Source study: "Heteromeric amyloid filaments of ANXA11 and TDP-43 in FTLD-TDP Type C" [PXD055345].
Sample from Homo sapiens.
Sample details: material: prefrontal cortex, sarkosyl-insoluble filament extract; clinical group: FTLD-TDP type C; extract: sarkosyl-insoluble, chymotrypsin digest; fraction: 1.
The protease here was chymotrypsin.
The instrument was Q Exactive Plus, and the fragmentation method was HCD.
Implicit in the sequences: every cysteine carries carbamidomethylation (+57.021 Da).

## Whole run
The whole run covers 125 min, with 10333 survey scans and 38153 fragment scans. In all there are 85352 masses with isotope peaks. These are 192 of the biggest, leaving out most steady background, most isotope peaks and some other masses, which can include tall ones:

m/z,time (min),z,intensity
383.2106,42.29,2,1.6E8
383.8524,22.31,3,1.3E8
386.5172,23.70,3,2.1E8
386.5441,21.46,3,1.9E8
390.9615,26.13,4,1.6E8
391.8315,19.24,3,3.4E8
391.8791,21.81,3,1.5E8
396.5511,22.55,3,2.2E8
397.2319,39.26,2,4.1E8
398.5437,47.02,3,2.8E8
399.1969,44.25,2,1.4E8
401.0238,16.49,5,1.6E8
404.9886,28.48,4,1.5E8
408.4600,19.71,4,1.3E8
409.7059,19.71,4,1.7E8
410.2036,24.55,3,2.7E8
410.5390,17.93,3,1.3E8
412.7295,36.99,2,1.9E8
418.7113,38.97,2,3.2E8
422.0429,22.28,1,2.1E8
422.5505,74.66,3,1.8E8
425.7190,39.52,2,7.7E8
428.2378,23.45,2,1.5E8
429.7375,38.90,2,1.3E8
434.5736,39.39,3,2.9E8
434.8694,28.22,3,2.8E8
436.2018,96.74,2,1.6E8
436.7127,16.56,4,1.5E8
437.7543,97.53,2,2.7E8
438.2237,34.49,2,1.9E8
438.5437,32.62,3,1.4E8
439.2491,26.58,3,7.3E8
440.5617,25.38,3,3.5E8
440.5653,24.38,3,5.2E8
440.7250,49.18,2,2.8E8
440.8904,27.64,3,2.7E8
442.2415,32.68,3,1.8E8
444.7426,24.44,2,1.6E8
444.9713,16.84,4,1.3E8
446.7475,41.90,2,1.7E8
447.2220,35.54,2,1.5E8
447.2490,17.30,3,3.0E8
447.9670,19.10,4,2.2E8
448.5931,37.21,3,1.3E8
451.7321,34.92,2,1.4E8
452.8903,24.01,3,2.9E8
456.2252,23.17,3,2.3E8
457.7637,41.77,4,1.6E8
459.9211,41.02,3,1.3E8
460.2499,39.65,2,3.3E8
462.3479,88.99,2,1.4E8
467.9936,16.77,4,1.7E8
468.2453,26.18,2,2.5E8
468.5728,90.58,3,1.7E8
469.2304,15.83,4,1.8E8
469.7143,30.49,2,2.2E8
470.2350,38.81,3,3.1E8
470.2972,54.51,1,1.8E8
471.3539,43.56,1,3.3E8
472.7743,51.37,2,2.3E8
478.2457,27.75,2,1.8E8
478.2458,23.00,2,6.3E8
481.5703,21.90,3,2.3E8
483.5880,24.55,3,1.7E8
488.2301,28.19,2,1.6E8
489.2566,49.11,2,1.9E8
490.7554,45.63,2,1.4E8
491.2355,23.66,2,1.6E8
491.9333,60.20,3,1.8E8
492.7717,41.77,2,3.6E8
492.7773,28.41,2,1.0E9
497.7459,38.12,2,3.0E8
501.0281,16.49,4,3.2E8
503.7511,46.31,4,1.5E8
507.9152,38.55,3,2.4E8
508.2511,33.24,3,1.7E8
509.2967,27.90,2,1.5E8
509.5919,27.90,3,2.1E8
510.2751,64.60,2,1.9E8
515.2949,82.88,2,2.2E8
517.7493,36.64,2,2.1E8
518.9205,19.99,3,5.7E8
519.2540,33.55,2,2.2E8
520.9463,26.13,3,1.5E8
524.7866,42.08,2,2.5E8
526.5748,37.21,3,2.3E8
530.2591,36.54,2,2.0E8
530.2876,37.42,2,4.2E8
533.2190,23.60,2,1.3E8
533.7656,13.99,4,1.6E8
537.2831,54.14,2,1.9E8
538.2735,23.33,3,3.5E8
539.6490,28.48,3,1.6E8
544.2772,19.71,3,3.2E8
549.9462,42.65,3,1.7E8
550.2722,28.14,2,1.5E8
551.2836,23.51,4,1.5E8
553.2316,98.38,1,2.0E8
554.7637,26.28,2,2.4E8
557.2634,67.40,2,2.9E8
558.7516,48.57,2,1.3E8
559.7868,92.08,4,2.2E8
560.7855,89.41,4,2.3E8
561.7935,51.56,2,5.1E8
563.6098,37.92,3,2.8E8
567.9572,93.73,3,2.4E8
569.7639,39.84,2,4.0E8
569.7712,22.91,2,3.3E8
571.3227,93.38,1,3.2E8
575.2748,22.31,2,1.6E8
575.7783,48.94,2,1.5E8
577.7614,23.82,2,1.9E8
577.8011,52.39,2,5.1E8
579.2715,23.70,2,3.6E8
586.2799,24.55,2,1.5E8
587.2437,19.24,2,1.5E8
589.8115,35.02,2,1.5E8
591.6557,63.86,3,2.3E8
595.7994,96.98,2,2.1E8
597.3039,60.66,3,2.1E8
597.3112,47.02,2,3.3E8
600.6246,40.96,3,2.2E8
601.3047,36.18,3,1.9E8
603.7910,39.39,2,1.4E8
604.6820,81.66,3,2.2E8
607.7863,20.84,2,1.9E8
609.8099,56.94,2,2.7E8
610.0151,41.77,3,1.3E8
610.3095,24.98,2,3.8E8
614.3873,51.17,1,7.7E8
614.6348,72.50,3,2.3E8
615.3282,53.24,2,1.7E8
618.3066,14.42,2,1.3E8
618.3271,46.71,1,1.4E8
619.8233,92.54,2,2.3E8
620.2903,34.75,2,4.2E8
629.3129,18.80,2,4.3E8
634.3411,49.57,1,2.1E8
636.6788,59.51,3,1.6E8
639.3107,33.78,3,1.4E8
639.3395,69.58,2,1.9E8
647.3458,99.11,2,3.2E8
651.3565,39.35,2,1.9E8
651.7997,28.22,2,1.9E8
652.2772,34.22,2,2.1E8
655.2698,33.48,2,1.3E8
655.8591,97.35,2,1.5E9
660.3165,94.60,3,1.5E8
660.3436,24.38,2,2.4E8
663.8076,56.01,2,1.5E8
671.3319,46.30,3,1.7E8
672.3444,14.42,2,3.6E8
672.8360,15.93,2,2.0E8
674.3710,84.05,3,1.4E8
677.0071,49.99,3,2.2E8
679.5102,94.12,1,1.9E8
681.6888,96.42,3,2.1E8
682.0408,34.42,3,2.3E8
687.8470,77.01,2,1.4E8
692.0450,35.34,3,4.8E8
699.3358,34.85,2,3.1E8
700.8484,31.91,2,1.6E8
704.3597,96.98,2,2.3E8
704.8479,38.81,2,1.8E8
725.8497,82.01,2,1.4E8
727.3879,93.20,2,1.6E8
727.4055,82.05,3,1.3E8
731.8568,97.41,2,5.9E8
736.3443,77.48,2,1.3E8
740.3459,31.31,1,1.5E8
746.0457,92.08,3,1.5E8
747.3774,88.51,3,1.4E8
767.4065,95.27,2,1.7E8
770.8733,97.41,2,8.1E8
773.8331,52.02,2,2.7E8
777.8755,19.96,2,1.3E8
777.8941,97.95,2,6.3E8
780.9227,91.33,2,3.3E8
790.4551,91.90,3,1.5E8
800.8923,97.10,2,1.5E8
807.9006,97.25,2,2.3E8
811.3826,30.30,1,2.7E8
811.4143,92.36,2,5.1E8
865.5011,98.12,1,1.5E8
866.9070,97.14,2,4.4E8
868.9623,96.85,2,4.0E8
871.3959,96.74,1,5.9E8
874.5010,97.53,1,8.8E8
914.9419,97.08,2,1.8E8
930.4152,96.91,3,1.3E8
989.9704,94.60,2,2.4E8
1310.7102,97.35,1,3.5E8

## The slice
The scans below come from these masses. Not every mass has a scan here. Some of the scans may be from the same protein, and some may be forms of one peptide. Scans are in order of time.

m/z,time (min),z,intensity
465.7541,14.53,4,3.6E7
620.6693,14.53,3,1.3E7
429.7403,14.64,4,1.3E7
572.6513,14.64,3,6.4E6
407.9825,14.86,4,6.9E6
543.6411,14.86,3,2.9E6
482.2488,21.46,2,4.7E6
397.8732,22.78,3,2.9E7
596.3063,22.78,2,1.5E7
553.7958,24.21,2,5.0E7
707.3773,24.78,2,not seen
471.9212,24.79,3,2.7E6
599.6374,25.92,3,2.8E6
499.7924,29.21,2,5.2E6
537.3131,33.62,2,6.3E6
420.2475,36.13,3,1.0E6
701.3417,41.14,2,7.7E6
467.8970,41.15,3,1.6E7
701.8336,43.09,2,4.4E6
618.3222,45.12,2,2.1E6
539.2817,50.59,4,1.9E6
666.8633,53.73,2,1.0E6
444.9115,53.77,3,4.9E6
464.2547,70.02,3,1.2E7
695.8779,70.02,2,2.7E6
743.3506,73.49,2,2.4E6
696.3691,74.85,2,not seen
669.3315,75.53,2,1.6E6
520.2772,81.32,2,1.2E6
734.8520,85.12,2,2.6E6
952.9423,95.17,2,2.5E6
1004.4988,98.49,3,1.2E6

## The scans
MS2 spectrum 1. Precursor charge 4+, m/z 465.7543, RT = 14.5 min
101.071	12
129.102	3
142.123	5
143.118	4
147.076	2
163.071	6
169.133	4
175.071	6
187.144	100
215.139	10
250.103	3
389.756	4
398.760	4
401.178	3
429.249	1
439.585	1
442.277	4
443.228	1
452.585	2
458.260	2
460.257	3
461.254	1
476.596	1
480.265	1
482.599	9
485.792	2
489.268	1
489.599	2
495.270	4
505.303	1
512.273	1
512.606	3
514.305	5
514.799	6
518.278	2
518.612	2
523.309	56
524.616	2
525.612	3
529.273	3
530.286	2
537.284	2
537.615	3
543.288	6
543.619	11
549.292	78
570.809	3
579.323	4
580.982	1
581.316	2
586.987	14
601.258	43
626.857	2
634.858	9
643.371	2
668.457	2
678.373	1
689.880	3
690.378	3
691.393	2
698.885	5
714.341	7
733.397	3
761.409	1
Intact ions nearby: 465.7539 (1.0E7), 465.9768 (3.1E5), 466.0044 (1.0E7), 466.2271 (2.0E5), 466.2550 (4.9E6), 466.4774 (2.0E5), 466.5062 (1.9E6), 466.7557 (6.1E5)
Rank 1: TIAEERDKRLAAKQSSG (0.98)
Source protein: Small ribosomal subunit protein eS4, X isoform (RPS4X, P62701) (or a close relative)
Labelled peaks: 163.07: y2, 250.10: y3, 761.41: y8, 523.31: y10²⁺, 439.59: y12³⁺, 482.60: y13³⁺, 525.61: y14³⁺, 549.29: y15³⁺, 586.99: y16³⁺, 215.14: b2, 514.31: y10-H2O²⁺, 514.80: y10-NH3²⁺, 187.14: a2, 461.25: precursor-H2O⁴⁺, 147.08: internal SS-CO, 175.07: internal SS, 401.18: internal ERD, 529.27: internal ERDK, 101.07: Q immonium

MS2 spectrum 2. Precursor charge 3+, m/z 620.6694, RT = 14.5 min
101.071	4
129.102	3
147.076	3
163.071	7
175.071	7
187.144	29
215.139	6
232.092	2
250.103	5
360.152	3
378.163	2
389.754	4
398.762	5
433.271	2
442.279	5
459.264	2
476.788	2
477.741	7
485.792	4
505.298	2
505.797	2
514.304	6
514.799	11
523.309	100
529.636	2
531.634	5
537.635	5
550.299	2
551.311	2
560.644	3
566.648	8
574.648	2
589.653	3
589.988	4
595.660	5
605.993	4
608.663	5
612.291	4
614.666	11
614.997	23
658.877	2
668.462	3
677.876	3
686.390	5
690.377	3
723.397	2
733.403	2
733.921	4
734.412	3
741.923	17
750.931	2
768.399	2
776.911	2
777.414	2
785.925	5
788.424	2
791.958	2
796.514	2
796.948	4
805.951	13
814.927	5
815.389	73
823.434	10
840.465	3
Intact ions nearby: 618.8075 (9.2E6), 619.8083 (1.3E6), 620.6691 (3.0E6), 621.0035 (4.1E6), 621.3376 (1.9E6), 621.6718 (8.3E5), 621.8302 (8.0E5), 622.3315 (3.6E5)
The same neutral mass as scan 1, in a different charge state and at about the same time. Recurring here: that scan's b2, y2, y3 and y10²⁺.
Rank 1: TIAEERDKRLAAKQSSG (0.99)
Source protein: Small ribosomal subunit protein eS4, X isoform (RPS4X, P62701) (or a close relative)
Labelled peaks: 163.07: y2, 250.10: y3, 378.16: y4, 459.26: y9²⁺, 523.31: y10²⁺, 658.88: y12²⁺, 723.40: y13²⁺, 823.43: y15²⁺, 215.14: b2, 815.39: b7, 550.30: b9²⁺, 677.88: b12²⁺, 741.92: b13²⁺, 805.95: b14²⁺, 232.09: y3-H2O, 360.15: y4-H2O, 514.30: y10-H2O²⁺, 514.80: y10-NH3²⁺, 814.93: y15-NH3²⁺, 733.40: b13-NH3²⁺, 796.95: b14-H2O²⁺, 840.47: b15-H2O²⁺, 187.14: a2, 614.67: precursor-H2O³⁺, 615.00: precursor-NH3³⁺, 147.08: internal SS-CO, 175.07: internal SS, 101.07: Q immonium

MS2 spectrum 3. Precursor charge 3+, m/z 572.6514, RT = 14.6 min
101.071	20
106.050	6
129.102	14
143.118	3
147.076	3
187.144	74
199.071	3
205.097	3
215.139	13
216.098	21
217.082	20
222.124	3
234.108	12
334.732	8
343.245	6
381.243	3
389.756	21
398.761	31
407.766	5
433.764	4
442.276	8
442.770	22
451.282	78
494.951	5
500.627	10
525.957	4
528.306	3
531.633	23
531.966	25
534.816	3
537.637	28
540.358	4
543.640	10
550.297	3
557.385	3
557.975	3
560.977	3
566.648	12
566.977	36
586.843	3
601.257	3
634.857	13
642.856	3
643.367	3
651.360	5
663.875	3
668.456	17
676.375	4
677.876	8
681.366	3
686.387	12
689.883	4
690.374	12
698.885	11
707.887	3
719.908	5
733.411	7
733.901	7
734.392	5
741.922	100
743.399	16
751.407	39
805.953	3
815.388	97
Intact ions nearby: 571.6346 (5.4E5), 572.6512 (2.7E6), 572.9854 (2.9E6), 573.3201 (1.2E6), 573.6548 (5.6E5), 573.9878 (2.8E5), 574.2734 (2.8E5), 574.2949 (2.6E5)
Relative to scan 2, the neutral mass is about 144.05 Da lighter. Recurring here: that scan's b2, b7, b9²⁺, b12²⁺, b13²⁺ and b14²⁺. Shifted by that mass, divided by the ion's charge: that scan's y3 to 106.05 (y1 here), y4 to 234.11 (y2 here), y10²⁺ to 451.28 (y8²⁺ here), y12²⁺ to 586.84 (y10²⁺ here), y13²⁺ to 651.36 (y11²⁺ here).
Rank 1: TIAEERDKRLAAKQS (0.99)
Source protein: Small ribosomal subunit protein eS4, X isoform (RPS4X, P62701) (or a close relative)
Labelled peaks: 106.05: y1, 234.11: y2, 451.28: y8²⁺, 586.84: y10²⁺, 651.36: y11²⁺, 751.41: y13²⁺, 215.14: b2, 815.39: b7, 550.30: b9²⁺, 677.88: b12²⁺, 741.92: b13²⁺, 805.95: b14²⁺, 216.10: y2-H2O, 217.08: y2-NH3, 442.28: y8-H2O²⁺, 442.77: y8-NH3²⁺, 642.86: y11-NH3²⁺, 733.41: b13-NH3²⁺, 187.14: a2, 566.65: precursor-H2O³⁺, 566.98: precursor-NH3³⁺, 101.07: Q immonium

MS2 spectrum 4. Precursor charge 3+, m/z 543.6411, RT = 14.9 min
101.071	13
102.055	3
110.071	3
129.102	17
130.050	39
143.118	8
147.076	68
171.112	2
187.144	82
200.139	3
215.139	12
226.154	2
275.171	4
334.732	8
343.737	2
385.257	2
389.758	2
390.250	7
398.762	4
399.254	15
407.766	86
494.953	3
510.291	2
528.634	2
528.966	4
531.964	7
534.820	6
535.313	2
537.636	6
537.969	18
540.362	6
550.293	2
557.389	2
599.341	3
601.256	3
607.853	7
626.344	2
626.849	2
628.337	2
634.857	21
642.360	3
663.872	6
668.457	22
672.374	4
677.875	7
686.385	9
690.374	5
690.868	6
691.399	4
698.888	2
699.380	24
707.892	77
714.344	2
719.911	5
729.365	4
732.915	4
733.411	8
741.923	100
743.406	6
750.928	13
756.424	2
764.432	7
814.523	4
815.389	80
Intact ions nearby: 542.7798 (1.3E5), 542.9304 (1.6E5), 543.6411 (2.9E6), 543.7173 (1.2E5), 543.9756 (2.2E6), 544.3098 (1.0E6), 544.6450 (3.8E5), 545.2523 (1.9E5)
Relative to scan 3, this peptide measures about 87.03 Da lighter. Recurring here: scan 3's b2, b7, b9²⁺, b12²⁺ and b13²⁺. Moved by the same mass, divided by the ion's charge: that scan's y2 to 147.08 (y1 here), y8²⁺ to 407.77 (y7²⁺ here), y11²⁺ to 607.85 (y10²⁺ here), y13²⁺ to 707.89 (y12²⁺ here).
Rank 1: TIAEERDKRLAAKQ (0.98)
Source protein: Small ribosomal subunit protein eS4, X isoform (RPS4X, P62701) (or a close relative)
Labelled peaks: 147.08: y1, 275.17: y2, 814.52: y7, 407.77: y7²⁺, 607.85: y10²⁺, 672.37: y11²⁺, 707.89: y12²⁺, 764.43: y13²⁺, 215.14: b2, 815.39: b7, 550.29: b9²⁺, 642.36: b11²⁺, 677.88: b12²⁺, 741.92: b13²⁺, 130.05: y1-NH3, 399.25: y7-NH3²⁺, 534.82: y9-NH3²⁺, 599.34: y10-NH3²⁺, 698.89: y12-H2O²⁺, 699.38: y12-NH3²⁺, 732.92: b13-H2O²⁺, 733.41: b13-NH3²⁺, 187.14: a2, 537.64: precursor-H2O³⁺, 537.97: precursor-NH3³⁺, 200.14: internal AK, 101.07: Q immonium, 102.06: E immonium

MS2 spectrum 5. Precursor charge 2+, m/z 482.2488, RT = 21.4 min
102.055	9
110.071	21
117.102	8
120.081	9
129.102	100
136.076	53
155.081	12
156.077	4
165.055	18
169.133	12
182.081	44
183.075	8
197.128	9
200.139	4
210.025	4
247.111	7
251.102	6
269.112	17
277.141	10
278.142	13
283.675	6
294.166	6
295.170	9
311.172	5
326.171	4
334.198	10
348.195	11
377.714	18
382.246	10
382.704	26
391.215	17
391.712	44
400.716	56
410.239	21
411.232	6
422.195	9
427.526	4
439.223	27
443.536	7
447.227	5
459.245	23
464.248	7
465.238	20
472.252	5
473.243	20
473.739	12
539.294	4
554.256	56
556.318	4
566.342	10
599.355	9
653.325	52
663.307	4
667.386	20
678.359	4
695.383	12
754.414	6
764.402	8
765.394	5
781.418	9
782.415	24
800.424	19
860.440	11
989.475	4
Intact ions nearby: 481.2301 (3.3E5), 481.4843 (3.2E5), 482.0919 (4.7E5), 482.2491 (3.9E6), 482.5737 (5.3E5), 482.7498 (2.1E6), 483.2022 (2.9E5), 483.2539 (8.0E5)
Rank 1: [-17.0265]-QAKVRESY (0.99)
Source protein: NAD(P) transhydrogenase, mitochondrial (NNT, Q13423)
Labelled peaks: 182.08: y1, 269.11: y2, 554.26: y4, 653.33: y5, 781.42: y6, 391.22: y6²⁺, 183.08: b2, 311.17: b3, 410.24: b4, 566.34: b5, 283.68: b5²⁺, 695.38: b6, 348.20: b6²⁺, 782.42: b7, 391.71: b7²⁺, 251.10: y2-H2O, 678.36: b6-NH3, 764.40: b7-H2O, 765.39: b7-NH3, 382.70: b7-H2O²⁺, 155.08: a2, 382.25: a4, 667.39: a6, 473.24: precursor-H2O²⁺, 473.74: precursor-NH3²⁺, 200.14: internal AK, 472.25: internal VRES, 102.06: E immonium, 136.08: Y immonium

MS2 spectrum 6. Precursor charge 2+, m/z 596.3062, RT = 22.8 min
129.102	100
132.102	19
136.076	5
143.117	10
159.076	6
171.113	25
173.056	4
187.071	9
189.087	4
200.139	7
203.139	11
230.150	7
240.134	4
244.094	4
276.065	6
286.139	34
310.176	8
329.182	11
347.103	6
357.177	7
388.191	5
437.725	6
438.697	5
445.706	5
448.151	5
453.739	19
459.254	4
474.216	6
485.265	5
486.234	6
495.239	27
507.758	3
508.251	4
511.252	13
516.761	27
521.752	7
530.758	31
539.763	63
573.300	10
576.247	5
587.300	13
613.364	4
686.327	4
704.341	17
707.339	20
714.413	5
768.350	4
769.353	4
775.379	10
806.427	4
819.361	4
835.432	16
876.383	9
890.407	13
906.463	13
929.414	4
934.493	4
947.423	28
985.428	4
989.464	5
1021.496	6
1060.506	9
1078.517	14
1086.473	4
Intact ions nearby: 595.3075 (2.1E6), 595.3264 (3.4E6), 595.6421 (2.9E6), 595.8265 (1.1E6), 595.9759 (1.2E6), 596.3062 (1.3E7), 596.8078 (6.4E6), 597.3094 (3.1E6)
Rank 1: LGDAKKTCDAL (0.99)
Source protein: NAD(P) transhydrogenase, mitochondrial (NNT, Q13423)
Labelled peaks: 132.10: y1, 203.14: y2, 707.34: y6, 835.43: y7, 906.46: y8, 453.74: y8²⁺, 1021.50: y9, 511.25: y9²⁺, 1078.52: y10, 539.76: y10²⁺, 171.11: b2, 286.14: b3, 357.18: b4, 613.36: b6, 714.41: b7, 437.73: b8²⁺, 989.46: b9, 495.24: b9²⁺, 1060.51: b10, 530.76: b10²⁺, 486.23: b9-H2O²⁺, 521.75: b10-H2O²⁺, 143.12: a2, 329.18: a4, 587.30: precursor-H2O²⁺, 159.08: internal DA-CO, 173.06: internal GD, 187.07: internal DA, 200.14: internal AK, 230.15: internal KT, 244.09: internal GDA, 276.07: internal CD, 347.10: internal CDA, 448.15: internal TCDA

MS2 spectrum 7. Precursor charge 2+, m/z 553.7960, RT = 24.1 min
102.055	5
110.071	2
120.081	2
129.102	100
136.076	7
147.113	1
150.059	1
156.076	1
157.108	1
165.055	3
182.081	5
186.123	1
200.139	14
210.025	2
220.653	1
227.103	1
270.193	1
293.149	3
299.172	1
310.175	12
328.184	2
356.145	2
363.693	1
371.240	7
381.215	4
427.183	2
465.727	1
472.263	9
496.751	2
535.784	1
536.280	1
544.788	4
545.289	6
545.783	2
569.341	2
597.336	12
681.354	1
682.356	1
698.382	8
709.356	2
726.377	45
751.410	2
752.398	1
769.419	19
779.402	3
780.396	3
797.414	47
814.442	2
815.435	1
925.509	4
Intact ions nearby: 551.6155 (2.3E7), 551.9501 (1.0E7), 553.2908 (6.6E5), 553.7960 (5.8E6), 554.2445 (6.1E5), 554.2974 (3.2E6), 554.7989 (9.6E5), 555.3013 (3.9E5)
Rank 1: RITPEEAKY (0.99)
Source protein: Small ribosomal subunit protein eS4, X isoform (RPS4X, P62701)
Labelled peaks: 182.08: y1, 310.18: y2, 381.22: y3, 270.19: b2, 371.24: b3, 597.34: b5, 299.17: b5²⁺, 726.38: b6, 363.69: b6²⁺, 797.41: b7, 925.51: b8, 293.15: y2-NH3, 709.36: b6-NH3, 779.40: b7-H2O, 780.40: b7-NH3, 569.34: a5, 698.38: a6, 769.42: a7, 544.79: precursor-H2O²⁺, 545.29: precursor-NH3²⁺, 200.14: internal AK, 227.10: internal PE, 356.15: internal PEE, 427.18: internal PEEA, 102.06: E immonium, 136.08: Y immonium

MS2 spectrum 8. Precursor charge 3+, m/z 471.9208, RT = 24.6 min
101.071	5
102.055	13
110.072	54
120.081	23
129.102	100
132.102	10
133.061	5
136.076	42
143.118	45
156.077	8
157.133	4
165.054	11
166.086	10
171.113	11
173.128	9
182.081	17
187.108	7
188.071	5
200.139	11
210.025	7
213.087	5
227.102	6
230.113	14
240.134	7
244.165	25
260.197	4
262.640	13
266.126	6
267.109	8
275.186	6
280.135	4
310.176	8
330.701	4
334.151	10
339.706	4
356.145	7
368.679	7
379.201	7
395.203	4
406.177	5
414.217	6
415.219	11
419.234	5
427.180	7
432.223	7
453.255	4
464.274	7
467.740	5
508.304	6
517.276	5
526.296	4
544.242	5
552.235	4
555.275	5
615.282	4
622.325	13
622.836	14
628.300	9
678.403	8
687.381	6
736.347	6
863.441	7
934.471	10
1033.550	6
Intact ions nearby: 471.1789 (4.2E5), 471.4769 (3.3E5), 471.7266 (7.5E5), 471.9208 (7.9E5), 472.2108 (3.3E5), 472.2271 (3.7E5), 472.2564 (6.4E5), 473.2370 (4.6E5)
Against scan 7, the neutral mass is about 307.16 Da heavier. The peaks in common include that scan's y1 and y2. Moved by the same mass, divided by the ion's charge: that scan's b3 to 678.40 (b6 here), b6 to 1033.55 (b9 here), b6²⁺ to 517.28 (b9²⁺ here).
Rank 1: AVHRITPEEAKY (0.99)
Source protein: Small ribosomal subunit protein eS4, X isoform (RPS4X, P62701)
Labelled peaks: 182.08: y1, 310.18: y2, 736.35: y6, 368.68: y6²⁺, 622.33: y10²⁺, 415.22: y10³⁺, 171.11: b2, 464.27: b4, 678.40: b6, 339.71: b6²⁺, 1033.55: b9, 517.28: b9²⁺, 330.70: b6-H2O²⁺, 143.12: a2, 356.15: internal PEE, 427.18: internal PEEA, 555.28: internal PEEAK, 102.06: E immonium, 110.07: H immonium, 136.08: Y immonium

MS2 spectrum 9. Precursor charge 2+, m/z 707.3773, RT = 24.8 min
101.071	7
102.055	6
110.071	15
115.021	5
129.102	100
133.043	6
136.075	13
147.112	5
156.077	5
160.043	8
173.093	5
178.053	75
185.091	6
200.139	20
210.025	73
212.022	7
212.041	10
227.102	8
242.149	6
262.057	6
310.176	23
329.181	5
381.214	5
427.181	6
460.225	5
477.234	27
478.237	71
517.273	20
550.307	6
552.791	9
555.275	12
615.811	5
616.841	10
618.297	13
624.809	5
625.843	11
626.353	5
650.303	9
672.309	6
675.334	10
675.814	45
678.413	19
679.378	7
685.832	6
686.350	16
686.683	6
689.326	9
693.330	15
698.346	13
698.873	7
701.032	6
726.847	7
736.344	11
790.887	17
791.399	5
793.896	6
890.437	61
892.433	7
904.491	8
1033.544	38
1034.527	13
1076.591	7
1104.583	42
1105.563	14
Same neutral mass as scan 8, at another charge and at about the same time. Shared peaks include that scan's b6, b9, b9²⁺, y2 and y6.
Rank 1: AVHRITPEEAKY (0.90)
Source protein: Small ribosomal subunit protein eS4, X isoform (RPS4X, P62701)
Labelled peaks: 310.18: y2, 381.21: y3, 736.34: y6, 678.41: b6, 904.49: b8, 1033.54: b9, 517.27: b9²⁺, 1104.58: b10, 552.79: b10²⁺, 616.84: b11²⁺, 1076.59: a10, 698.87: precursor-NH3²⁺, 329.18: internal EAK, 427.18: internal PEEA, 555.28: internal PEEAK, 102.06: E immonium, 110.07: H immonium, 136.08: Y immonium

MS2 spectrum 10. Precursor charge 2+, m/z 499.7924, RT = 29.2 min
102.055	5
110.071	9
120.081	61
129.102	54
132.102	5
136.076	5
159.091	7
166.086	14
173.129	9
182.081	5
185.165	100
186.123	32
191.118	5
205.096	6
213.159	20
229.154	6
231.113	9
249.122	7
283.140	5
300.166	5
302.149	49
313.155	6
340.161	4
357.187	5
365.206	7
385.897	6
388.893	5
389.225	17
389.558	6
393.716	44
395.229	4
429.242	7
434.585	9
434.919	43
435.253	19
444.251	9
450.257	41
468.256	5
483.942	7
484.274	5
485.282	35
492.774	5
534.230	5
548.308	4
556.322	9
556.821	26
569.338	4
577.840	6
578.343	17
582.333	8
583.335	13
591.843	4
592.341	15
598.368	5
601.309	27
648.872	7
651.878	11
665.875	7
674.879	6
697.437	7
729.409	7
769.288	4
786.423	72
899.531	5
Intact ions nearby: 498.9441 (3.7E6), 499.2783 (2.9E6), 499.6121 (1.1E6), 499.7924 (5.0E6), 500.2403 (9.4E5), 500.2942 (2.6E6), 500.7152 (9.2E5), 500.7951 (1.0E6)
Rank 1: VIGKGNKPW (0.99)
Source protein: Small ribosomal subunit protein eS4, X isoform (RPS4X, P62701)
Labelled peaks: 205.10: y1, 302.15: y2, 601.31: y5, 729.41: y6, 365.21: y6²⁺, 786.42: y7, 393.72: y7²⁺, 450.26: y8²⁺, 213.16: b2, 569.34: b6, 697.44: b7, 185.17: a2, 186.12: internal GK, 300.17: internal KGN, 357.19: internal GKGN, 159.09: W immonium

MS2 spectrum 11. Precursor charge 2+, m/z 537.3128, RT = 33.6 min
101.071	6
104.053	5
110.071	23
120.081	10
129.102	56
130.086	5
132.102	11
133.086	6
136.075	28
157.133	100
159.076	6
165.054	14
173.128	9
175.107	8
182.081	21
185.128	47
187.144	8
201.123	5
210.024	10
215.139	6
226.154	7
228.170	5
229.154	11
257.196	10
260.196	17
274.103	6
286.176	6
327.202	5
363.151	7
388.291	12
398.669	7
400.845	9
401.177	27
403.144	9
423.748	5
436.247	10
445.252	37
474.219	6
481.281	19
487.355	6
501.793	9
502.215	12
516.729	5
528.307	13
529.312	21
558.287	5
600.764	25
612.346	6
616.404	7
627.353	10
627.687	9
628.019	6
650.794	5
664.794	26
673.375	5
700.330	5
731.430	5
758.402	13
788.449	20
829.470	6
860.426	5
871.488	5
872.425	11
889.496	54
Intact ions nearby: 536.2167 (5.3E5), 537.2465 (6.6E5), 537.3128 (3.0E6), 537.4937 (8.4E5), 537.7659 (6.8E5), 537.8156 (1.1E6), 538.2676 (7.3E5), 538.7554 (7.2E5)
Rank 1: ALTGDEVKKI (0.99)
Source protein: Small ribosomal subunit protein eS4, X isoform (RPS4X, P62701) (or a close relative)
Labelled peaks: 132.10: y1, 260.20: y2, 388.29: y3, 487.36: y4, 616.40: y5, 731.43: y6, 788.45: y7, 889.50: y8, 445.25: y8²⁺, 501.79: y9²⁺, 185.13: b2, 286.18: b3, 871.49: y8-H2O, 436.25: y8-H2O²⁺, 157.13: a2, 528.31: precursor-H2O²⁺, 159.08: internal TG, 187.14: internal LT-CO, 215.14: internal LT, 228.17: internal VK, 257.20: internal KK, 274.10: internal TGD, 403.14: internal TGDE

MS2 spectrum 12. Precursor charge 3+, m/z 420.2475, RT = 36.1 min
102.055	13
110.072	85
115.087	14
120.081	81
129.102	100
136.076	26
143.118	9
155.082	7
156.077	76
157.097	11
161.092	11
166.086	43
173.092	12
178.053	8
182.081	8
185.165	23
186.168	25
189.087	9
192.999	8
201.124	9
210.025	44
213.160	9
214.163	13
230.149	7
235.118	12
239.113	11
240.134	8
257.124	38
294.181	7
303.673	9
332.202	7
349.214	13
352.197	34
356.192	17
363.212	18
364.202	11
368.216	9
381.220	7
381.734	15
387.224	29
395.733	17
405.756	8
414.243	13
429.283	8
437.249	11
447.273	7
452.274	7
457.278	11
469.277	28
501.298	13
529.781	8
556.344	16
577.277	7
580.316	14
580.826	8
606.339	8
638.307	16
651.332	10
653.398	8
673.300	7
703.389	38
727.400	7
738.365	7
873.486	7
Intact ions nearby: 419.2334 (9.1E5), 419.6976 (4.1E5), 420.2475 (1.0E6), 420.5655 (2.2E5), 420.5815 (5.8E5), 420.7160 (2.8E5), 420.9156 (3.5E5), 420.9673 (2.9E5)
Rank 1: VGTKGIPHLVTH (0.99)
Source protein: Small ribosomal subunit protein eS4, X isoform (RPS4X, P62701) (or a close relative)
Labelled peaks: 156.08: y1, 257.12: y2, 356.19: y3, 469.28: y4, 606.34: y5, 303.67: y5²⁺, 703.39: y6, 352.20: y6²⁺, 873.49: y8, 437.25: y8²⁺, 501.30: y9²⁺, 368.22: y10³⁺, 387.22: y11³⁺, 157.10: b2, 556.34: b6, 653.40: b7, 395.73: b8²⁺, 452.27: b9²⁺, 239.11: y2-H2O, 240.13: b3-H2O, 129.10: a2, 230.15: a3, 414.24: precursor-H2O³⁺, 185.17: internal LV-CO, 201.12: internal VT, 213.16: internal LV, 235.12: internal PH, 447.27: internal PHLV, 110.07: H immonium

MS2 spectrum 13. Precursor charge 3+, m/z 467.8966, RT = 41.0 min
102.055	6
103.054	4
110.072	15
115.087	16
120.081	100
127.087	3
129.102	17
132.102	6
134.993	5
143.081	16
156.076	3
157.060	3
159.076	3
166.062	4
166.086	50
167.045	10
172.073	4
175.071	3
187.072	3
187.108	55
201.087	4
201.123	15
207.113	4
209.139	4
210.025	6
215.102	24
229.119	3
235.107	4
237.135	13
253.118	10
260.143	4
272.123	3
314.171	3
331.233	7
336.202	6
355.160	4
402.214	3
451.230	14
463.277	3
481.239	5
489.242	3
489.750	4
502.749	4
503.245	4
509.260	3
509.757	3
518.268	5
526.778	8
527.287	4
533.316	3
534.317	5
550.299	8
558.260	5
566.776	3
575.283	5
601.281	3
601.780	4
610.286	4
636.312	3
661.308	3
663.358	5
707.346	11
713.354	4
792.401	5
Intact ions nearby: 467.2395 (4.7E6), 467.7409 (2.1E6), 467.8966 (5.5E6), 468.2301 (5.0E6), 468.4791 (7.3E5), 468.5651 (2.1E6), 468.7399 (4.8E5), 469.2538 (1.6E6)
Rank 1: DVVHVKDANGNSF (0.99)
Source protein: Small ribosomal subunit protein eS4, X isoform (RPS4X, P62701) (or a close relative)
Labelled peaks: 166.09: y1, 253.12: y2, 215.10: b2, 314.17: b3, 451.23: b4, 550.30: b5, 489.75: b9²⁺, 518.27: b10²⁺, 575.28: b11²⁺, 235.11: y2-H2O, 481.24: b9-NH3²⁺, 509.26: b10-H2O²⁺, 566.78: b11-NH3²⁺, 610.29: b12-NH3²⁺, 187.11: a2, 159.08: internal DA-CO, 172.07: internal NG, 187.07: internal DA, 209.14: internal VH-CO, 237.14: internal VH, 336.20: internal VVH, 110.07: H immonium, 120.08: F immonium, 509.76: b10-H2O²⁺ 13C

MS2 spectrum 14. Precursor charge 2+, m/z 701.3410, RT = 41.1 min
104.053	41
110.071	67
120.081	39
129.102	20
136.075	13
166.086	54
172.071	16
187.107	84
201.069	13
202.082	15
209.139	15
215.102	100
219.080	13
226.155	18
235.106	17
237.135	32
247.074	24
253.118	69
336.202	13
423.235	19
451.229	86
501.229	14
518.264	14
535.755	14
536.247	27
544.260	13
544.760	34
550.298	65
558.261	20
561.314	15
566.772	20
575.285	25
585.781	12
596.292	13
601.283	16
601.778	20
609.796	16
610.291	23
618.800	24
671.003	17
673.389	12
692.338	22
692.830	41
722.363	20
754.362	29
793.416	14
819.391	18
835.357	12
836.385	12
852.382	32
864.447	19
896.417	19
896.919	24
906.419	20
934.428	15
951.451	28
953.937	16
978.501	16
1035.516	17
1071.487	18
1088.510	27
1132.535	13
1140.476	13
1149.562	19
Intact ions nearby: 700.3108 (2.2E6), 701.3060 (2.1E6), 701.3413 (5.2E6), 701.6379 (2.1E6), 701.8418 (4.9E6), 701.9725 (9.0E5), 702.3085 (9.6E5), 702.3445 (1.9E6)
Same neutral mass as scan 13, in a different charge state and at about the same time. Shared peaks include that scan's b2, b4, b5, b10²⁺, b11²⁺, y1 and y2.
Rank 1: DVVHVKDANGNSF (0.99)
Source protein: Small ribosomal subunit protein eS4, X isoform (RPS4X, P62701) (or a close relative)
Labelled peaks: 166.09: y1, 253.12: y2, 852.38: y8, 951.45: y9, 1088.51: y10, 544.76: y10²⁺, 215.10: b2, 451.23: b4, 550.30: b5, 793.42: b7, 978.50: b9, 1035.52: b10, 518.26: b10²⁺, 1149.56: b11, 575.29: b11²⁺, 618.80: b12²⁺, 235.11: y2-H2O, 835.36: y8-NH3, 934.43: y9-NH3, 1071.49: y10-NH3, 535.76: y10-H2O²⁺, 536.25: y10-NH3²⁺, 585.78: y11-NH3²⁺, 1132.54: b11-NH3, 566.77: b11-NH3²⁺, 609.80: b12-H2O²⁺, 610.29: b12-NH3²⁺, 187.11: a2, 423.24: a4, 692.34: precursor-H2O²⁺, 692.83: precursor-NH3²⁺, 172.07: internal NG, 202.08: internal NS, 209.14: internal VH-CO, 237.14: internal VH, 336.20: internal VVH, 110.07: H immonium, 120.08: F immonium

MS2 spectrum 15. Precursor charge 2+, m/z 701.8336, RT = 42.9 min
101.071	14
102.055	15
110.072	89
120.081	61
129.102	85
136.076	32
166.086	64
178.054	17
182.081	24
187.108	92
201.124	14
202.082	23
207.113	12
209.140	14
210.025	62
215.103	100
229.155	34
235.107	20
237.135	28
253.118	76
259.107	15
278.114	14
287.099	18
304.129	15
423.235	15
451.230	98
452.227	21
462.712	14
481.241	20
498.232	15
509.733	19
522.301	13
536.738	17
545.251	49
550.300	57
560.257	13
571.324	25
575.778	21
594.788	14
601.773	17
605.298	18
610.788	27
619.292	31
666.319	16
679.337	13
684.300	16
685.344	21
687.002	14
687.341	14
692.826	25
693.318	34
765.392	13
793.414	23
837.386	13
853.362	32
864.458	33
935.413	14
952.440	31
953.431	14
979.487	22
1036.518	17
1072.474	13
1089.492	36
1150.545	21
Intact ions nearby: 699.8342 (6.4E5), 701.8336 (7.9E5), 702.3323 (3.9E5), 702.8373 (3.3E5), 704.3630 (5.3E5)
Relative to scan 13, this peptide measures about 0.98 Da heavier. Shared peaks include scan 13's b2, b4, b5, y1 and y2. Moved by the same mass, divided by the ion's charge: scan 13's b11²⁺ to 575.78.
Rank 1: DVVHVKDAN[+0.9840]GNSF (0.98)
Source protein: Small ribosomal subunit protein eS4, X isoform (RPS4X, P62701) (or a close relative)
Labelled peaks: 166.09: y1, 253.12: y2, 853.36: y8, 952.44: y9, 1089.49: y10, 545.25: y10²⁺, 594.79: y11²⁺, 215.10: b2, 451.23: b4, 550.30: b5, 793.41: b7, 864.46: b8, 979.49: b9, 1036.52: b10, 1150.55: b11, 575.78: b11²⁺, 619.29: b12²⁺, 235.11: y2-H2O, 935.41: y9-NH3, 1072.47: y10-NH3, 536.74: y10-NH3²⁺, 481.24: b9-H2O²⁺, 610.79: b12-NH3²⁺, 187.11: a2, 423.24: a4, 522.30: a5, 692.83: precursor-H2O²⁺, 693.32: precursor-NH3²⁺, 202.08: internal NS, 209.14: internal VH-CO, 237.14: internal VH, 287.10: internal N[+0.9840]GN, 110.07: H immonium, 120.08: F immonium

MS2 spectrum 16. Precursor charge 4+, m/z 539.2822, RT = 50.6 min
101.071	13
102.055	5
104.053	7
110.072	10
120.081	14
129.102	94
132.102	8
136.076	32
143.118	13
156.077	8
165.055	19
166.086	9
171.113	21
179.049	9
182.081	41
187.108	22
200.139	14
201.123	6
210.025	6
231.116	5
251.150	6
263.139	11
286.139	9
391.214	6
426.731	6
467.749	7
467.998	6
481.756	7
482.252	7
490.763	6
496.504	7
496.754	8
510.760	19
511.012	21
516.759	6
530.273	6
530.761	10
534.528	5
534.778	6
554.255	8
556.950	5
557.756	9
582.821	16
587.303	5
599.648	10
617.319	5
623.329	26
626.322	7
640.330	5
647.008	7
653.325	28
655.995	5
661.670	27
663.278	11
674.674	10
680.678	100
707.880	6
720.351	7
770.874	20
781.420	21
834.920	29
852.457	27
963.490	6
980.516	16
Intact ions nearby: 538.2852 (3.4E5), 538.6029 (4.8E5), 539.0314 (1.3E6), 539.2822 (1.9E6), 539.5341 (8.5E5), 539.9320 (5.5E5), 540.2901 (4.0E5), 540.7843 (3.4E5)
Rank 1: LGDAKKTCDALQAKVRESY selected as M+1 (0.99)
Source protein: NAD(P) transhydrogenase, mitochondrial (NNT, Q13423)
Labelled peaks: 182.08: y1, 554.26: y4, 653.33: y5, 781.42: y6, 391.21: y6²⁺, 852.46: y7, 426.73: y7²⁺, 980.52: y8, 490.76: y8²⁺, 582.82: y10²⁺, 640.33: y11²⁺, 720.35: y12²⁺, 770.87: y13²⁺, 834.92: y14²⁺, 556.95: y14³⁺, 599.65: y15³⁺, 623.33: y16³⁺, 467.75: y16⁴⁺, 661.67: y17³⁺, 496.50: y17⁴⁺, 680.68: y18³⁺, 510.76: y18⁴⁺, 171.11: b2, 286.14: b3, 530.76: b10²⁺, 587.30: b11²⁺, 963.49: y8-NH3, 481.76: y8-H2O²⁺, 482.25: y8-NH3²⁺, 143.12: a2, 534.53: precursor-H2O⁴⁺, 534.78: precursor-NH3⁴⁺, 200.14: internal AK, 101.07: Q immonium, 102.06: E immonium, 136.08: Y immonium, 468.00: y16⁴⁺ 13C, 496.75: y17⁴⁺ 13C, 511.01: y18⁴⁺ 13C

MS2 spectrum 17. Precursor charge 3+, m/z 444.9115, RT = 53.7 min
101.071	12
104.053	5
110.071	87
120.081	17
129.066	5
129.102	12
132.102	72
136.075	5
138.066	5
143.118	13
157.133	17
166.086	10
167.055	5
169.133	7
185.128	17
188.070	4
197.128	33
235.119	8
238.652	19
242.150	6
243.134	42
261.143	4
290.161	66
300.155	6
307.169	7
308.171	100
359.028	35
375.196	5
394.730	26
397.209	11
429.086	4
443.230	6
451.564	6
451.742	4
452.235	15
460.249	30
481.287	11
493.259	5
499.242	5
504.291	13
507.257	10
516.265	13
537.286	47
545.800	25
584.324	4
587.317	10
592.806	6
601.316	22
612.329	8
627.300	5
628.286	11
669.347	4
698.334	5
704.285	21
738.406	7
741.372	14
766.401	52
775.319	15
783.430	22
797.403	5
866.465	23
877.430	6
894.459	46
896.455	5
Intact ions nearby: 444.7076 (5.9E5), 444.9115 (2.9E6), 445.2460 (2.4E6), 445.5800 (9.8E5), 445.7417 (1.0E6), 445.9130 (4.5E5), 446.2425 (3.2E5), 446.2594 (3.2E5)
Rank 1: GIHPVAGRMPGQL (0.99)
Source protein: NAD(P) transhydrogenase, mitochondrial (NNT, Q13423)
Labelled peaks: 132.10: y1, 308.17: b3, 504.29: b5, 394.73: b8²⁺, 460.25: b9²⁺, 537.29: b11²⁺, 601.32: b12²⁺, 242.15: y2-H2O, 243.13: y2-NH3, 300.16: y3-NH3, 397.21: y4-NH3, 741.37: y7-NH3, 290.16: b3-H2O, 592.81: b12-NH3²⁺, 143.12: a2, 129.07: internal AG, 169.13: internal PV-CO, 197.13: internal PV, 235.12: internal HP, 481.29: internal PVAGR, 612.33: internal PVAGRM, 101.07: Q immonium, 104.05: M immonium, 110.07: H immonium

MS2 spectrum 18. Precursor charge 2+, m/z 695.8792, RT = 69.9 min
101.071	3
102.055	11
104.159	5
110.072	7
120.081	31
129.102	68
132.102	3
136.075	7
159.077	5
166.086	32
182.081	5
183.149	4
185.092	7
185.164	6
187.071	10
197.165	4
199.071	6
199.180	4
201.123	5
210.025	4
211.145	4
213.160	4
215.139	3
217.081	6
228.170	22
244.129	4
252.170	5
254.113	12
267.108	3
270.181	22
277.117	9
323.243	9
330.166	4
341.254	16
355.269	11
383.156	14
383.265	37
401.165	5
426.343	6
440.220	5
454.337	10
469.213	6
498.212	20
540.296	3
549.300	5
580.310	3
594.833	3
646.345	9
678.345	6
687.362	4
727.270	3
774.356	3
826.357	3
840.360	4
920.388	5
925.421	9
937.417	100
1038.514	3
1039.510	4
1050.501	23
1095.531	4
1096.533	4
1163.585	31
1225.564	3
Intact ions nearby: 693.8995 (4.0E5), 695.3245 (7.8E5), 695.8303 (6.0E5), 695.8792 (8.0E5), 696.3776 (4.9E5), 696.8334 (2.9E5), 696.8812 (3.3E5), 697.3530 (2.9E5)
Rank 1: VKLLPLNDCRY (0.99)
Source protein: Cofilin-2 (CFL2, Q9Y281)
Labelled peaks: 182.08: y1, 498.21: y3, 840.36: y6, 937.42: y7, 469.21: y7²⁺, 1050.50: y8, 1163.59: y9, 646.35: y10²⁺, 228.17: b2, 341.25: b3, 454.34: b4, 920.39: y7-NH3, 211.15: b2-NH3, 323.24: b3-H2O, 426.34: a4, 687.36: precursor-NH3²⁺, 355.27: internal KLL, 136.08: Y immonium

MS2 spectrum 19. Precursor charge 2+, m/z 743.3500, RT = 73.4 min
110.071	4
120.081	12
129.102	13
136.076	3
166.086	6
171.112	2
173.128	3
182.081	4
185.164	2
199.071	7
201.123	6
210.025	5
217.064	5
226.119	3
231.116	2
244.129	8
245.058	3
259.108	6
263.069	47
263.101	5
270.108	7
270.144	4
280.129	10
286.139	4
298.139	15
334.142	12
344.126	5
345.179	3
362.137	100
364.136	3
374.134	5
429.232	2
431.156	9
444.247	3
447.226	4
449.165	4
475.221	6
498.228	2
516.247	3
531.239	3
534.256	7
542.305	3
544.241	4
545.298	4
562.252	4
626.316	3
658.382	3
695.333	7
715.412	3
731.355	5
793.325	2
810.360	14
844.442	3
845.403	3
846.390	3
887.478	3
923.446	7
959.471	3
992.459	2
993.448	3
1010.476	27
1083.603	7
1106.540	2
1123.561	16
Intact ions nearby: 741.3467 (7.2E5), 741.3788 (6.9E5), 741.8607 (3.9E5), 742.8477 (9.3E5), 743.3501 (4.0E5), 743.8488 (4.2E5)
Rank 1: M[+15.9949]DVISIDKTGENF selected as M+1 (0.99)
Source protein: Small ribosomal subunit protein eS4, X isoform (RPS4X, P62701)
Labelled peaks: 166.09: y1, 280.13: y2, 695.33: y6, 810.36: y7, 923.45: y8, 1010.48: y9, 1123.56: y10, 263.07: b2, 362.14: b3, 475.22: b4, 562.25: b5, 263.10: y2-NH3, 449.17: y4-NH3, 992.46: y9-H2O, 993.45: y9-NH3, 1106.54: y10-NH3, 199.07: b2-CH4SO, 245.06: b2-H2O, 298.14: b3-CH4SO, 344.13: b3-H2O, 544.24: b5-H2O, 334.14: a3, 447.23: a4, 534.26: a5, 173.13: internal IS-CO, 201.12: internal IS, 244.13: internal DK, 345.18: internal DKT, 429.23: internal ISID, 444.25: internal SIDK, 120.08: F immonium

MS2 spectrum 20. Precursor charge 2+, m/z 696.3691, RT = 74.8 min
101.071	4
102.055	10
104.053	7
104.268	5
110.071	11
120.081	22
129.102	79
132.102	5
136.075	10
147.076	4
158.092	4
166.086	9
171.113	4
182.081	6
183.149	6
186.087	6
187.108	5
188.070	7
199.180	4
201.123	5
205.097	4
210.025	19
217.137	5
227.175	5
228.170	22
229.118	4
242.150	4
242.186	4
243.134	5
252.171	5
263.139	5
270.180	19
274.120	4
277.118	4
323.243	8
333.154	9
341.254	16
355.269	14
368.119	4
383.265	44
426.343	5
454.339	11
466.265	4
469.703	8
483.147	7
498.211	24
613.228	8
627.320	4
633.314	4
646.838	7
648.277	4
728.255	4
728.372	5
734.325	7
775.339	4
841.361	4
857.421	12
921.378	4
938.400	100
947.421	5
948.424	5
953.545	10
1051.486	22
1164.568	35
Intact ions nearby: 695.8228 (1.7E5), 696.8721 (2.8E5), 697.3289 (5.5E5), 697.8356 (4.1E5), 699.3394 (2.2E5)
Compared with scan 18, this peptide measures about 0.98 Da heavier. Recurring here: scan 18's b2, b3, b4, y1 and y3. Shifted by that mass, divided by the ion's charge: scan 18's y7 to 938.40, y7²⁺ to 469.70, y8 to 1051.49, y9 to 1164.57, y10²⁺ to 646.84.
Rank 1: VKLLPLN[+0.9840]DCRY (0.98)
Source protein: Cofilin-2 (CFL2, Q9Y281)
Labelled peaks: 182.08: y1, 498.21: y3, 938.40: y7, 469.70: y7²⁺, 1051.49: y8, 1164.57: y9, 646.84: y10²⁺, 228.17: b2, 341.25: b3, 454.34: b4, 921.38: y7-NH3, 323.24: b3-H2O, 426.34: a4, 199.18: internal LL-CO, 201.12: internal LN[+0.9840]-CO, 227.18: internal LL, 229.12: internal LN[+0.9840], 242.19: internal KL, 355.27: internal KLL, 136.08: Y immonium

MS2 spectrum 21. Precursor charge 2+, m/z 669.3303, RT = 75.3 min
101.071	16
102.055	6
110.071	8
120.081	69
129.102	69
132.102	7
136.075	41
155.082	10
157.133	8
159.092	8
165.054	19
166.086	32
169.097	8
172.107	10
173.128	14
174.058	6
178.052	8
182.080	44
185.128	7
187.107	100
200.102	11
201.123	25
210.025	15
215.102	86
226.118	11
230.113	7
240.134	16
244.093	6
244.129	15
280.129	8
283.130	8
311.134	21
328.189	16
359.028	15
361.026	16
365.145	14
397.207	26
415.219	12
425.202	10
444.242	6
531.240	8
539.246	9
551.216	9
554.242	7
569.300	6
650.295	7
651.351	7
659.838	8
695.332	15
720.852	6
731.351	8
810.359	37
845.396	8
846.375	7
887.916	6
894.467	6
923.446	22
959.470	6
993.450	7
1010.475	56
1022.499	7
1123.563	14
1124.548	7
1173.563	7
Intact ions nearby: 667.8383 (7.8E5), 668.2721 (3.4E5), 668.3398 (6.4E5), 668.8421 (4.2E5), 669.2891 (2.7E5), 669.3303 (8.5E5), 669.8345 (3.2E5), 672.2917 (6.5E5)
Rank 1: DVISIDKTGENF (0.99)
Source protein: Small ribosomal subunit protein eS4, X isoform (RPS4X, P62701)
Labelled peaks: 166.09: y1, 280.13: y2, 695.33: y6, 810.36: y7, 923.45: y8, 1010.48: y9, 1123.56: y10, 215.10: b2, 328.19: b3, 415.22: b4, 993.45: y9-NH3, 397.21: b4-H2O, 187.11: a2, 173.13: internal IS-CO, 201.12: internal IS, 244.09: internal EN, 244.13: internal DK, 444.24: internal SIDK, 102.06: E immonium, 120.08: F immonium

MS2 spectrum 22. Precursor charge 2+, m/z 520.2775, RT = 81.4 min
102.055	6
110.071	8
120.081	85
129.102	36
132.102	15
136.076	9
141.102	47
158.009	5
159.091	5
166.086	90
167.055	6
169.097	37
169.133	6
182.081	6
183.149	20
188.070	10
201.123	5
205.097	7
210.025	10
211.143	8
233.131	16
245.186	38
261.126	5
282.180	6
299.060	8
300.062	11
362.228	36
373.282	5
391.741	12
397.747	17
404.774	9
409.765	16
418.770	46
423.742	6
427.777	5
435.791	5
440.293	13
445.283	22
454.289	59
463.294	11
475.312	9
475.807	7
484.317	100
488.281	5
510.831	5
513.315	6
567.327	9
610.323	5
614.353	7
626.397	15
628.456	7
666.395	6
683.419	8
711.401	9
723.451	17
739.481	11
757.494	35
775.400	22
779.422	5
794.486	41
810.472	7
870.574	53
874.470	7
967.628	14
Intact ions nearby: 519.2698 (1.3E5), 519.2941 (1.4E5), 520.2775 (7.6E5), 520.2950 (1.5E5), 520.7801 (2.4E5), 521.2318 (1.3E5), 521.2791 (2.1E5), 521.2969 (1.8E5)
Rank 1: M[+15.9949]LDKLTGVF (0.90)
Source protein: Small ribosomal subunit protein eS4, X isoform (RPS4X, P62701) (or a close relative)
Labelled peaks: 166.09: y1, 779.42: y7, 261.13: b2, 775.40: b7, 874.47: b8, 711.40: b7-CH4SO, 810.47: b8-CH4SO, 233.13: a2, 488.28: precursor-CH4SO²⁺, 120.08: F immonium

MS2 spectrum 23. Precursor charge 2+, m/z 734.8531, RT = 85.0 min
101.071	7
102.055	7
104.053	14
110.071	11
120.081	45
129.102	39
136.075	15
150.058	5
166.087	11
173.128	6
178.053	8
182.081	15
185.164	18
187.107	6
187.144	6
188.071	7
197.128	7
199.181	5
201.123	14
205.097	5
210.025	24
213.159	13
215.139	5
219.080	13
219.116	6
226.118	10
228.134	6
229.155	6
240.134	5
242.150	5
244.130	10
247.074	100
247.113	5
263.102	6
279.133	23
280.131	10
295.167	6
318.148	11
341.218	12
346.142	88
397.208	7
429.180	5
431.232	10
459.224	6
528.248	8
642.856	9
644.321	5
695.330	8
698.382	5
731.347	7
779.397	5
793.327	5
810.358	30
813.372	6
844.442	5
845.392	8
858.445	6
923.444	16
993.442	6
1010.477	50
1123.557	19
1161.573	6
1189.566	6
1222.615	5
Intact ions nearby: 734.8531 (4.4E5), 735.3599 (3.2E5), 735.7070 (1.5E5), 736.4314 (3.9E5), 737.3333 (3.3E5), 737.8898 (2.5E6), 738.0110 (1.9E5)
Against scan 21, the neutral mass is about 131.05 Da heavier. Recurring here: that scan's y1, y2, y6, y7, y8, y9 and y10. Shifted by that mass: scan 21's b2 to 346.14 (b3 here), b3 to 459.22 (b4 here).
Rank 1: MDVISIDKTGENF (0.99)
Source protein: Small ribosomal subunit protein eS4, X isoform (RPS4X, P62701)
Labelled peaks: 166.09: y1, 280.13: y2, 695.33: y6, 810.36: y7, 923.44: y8, 1010.48: y9, 1123.56: y10, 1222.62: y11, 247.07: b2, 346.14: b3, 459.22: b4, 1189.57: b11, 263.10: y2-NH3, 793.33: y7-NH3, 993.44: y9-NH3, 528.25: b5-H2O, 219.08: a2, 318.15: a3, 431.23: a4, 1161.57: a11, 173.13: internal IS-CO, 185.16: internal VI-CO, 201.12: internal IS, 213.16: internal VI, 244.13: internal DK, 102.06: E immonium, 104.05: M immonium, 120.08: F immonium

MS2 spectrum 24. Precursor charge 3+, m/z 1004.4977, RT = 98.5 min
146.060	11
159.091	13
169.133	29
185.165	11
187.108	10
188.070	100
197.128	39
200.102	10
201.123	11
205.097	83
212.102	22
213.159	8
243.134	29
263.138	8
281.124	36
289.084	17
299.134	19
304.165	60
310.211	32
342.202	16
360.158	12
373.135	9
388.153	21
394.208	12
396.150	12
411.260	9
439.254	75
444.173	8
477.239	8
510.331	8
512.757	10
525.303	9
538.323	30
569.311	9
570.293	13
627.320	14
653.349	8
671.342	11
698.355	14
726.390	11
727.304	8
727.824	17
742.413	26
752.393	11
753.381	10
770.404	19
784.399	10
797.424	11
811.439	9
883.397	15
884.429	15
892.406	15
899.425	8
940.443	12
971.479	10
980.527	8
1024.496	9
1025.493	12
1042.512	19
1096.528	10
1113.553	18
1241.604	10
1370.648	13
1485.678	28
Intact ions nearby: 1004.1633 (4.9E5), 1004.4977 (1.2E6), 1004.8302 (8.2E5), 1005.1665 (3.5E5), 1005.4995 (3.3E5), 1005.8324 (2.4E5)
Rank 1: VIGANDTVNSAAQEDPNSIIAGMPVLEVW selected as M+1 (0.90)
Source protein: NAD(P) transhydrogenase, mitochondrial (NNT, Q13423)
Labelled peaks: 205.10: y1, 304.17: y2, 742.41: y6, 213.16: b2, 570.29: b6, 671.34: b7, 770.40: b8, 971.48: b10, 1042.51: b11, 1113.55: b12, 1241.60: b13, 1370.65: b14, 1485.68: b15, 752.39: b8-H2O, 753.38: b8-NH3, 1024.50: b11-H2O, 1025.49: b11-NH3, 1096.53: b12-NH3, 185.17: a2, 281.12: internal PNS-H2O, 299.13: internal PNS, 310.21: internal PVL, 342.20: internal VLE, 373.14: internal QED, 439.25: internal PVLE, 444.17: internal AQED, 525.30: internal PNSII, 538.32: internal PVLEV, 159.09: W immonium

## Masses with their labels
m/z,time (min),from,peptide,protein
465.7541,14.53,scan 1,TIAEERDKRLAAKQSSG,RPS4X (or a close relative)
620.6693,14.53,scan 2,TIAEERDKRLAAKQSSG,RPS4X (or a close relative)
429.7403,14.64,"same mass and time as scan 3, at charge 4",TIAEERDKRLAAKQS,RPS4X (or a close relative)
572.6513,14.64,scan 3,TIAEERDKRLAAKQS,RPS4X (or a close relative)
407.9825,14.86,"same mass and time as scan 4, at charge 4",TIAEERDKRLAAKQ,RPS4X (or a close relative)
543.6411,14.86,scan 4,TIAEERDKRLAAKQ,RPS4X (or a close relative)
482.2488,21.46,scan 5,[-17.0265]-QAKVRESY,NNT
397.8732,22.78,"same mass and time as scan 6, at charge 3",LGDAKKTCDAL,NNT
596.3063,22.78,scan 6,LGDAKKTCDAL,NNT
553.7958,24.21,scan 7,RITPEEAKY,RPS4X
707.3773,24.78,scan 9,AVHRITPEEAKY,RPS4X
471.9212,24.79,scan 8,AVHRITPEEAKY,RPS4X
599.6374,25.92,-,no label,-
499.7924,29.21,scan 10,VIGKGNKPW,RPS4X
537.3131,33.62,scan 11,ALTGDEVKKI,RPS4X (or a close relative)
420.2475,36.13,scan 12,VGTKGIPHLVTH,RPS4X (or a close relative)
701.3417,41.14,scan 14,DVVHVKDANGNSF,RPS4X (or a close relative)
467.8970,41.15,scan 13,DVVHVKDANGNSF,RPS4X (or a close relative)
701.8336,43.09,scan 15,DVVHVKDAN[+0.9840]GNSF,RPS4X (or a close relative)
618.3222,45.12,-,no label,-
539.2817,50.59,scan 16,LGDAKKTCDALQAKVRESY selected as M+1,NNT
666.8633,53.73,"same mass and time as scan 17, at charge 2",GIHPVAGRMPGQL,NNT
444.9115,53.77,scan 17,GIHPVAGRMPGQL,NNT
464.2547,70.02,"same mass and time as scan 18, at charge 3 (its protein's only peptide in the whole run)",VKLLPLNDCRY,CFL2 (rests on one peptide)
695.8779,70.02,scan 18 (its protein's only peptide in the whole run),VKLLPLNDCRY,CFL2 (rests on one peptide)
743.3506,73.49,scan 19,M[+15.9949]DVISIDKTGENF selected as M+1,RPS4X
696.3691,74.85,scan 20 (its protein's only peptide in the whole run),VKLLPLN[+0.9840]DCRY,CFL2 (rests on one peptide)
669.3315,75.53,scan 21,DVISIDKTGENF,RPS4X
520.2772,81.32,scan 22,M[+15.9949]LDKLTGVF,RPS4X (or a close relative)
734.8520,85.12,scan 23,MDVISIDKTGENF,RPS4X
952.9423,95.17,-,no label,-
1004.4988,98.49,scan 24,VIGANDTVNSAAQEDPNSIIAGMPVLEVW selected as M+1,NNT

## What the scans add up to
- Scans 1, 2, 3, 4, 7, 8, 9, 10, 11, 12, 13, 14, 15, 19, 21, 22 and 23: 12 peptides of Small ribosomal subunit protein eS4, X isoform (RPS4X, P62701). These scans cover residues 19-27, 55-64, 87-99, 110-121, 131-142, 206-218, 227-235 and 247-263 of its 263 residues. 7 of the peptides could also come from a close relative.
- Scans 5, 6, 16, 17 and 24: 5 peptides of NAD(P) transhydrogenase, mitochondrial (NNT, Q13423). These scans cover residues 961-973, 1005-1033 and 1066-1084 of its 1086 residues.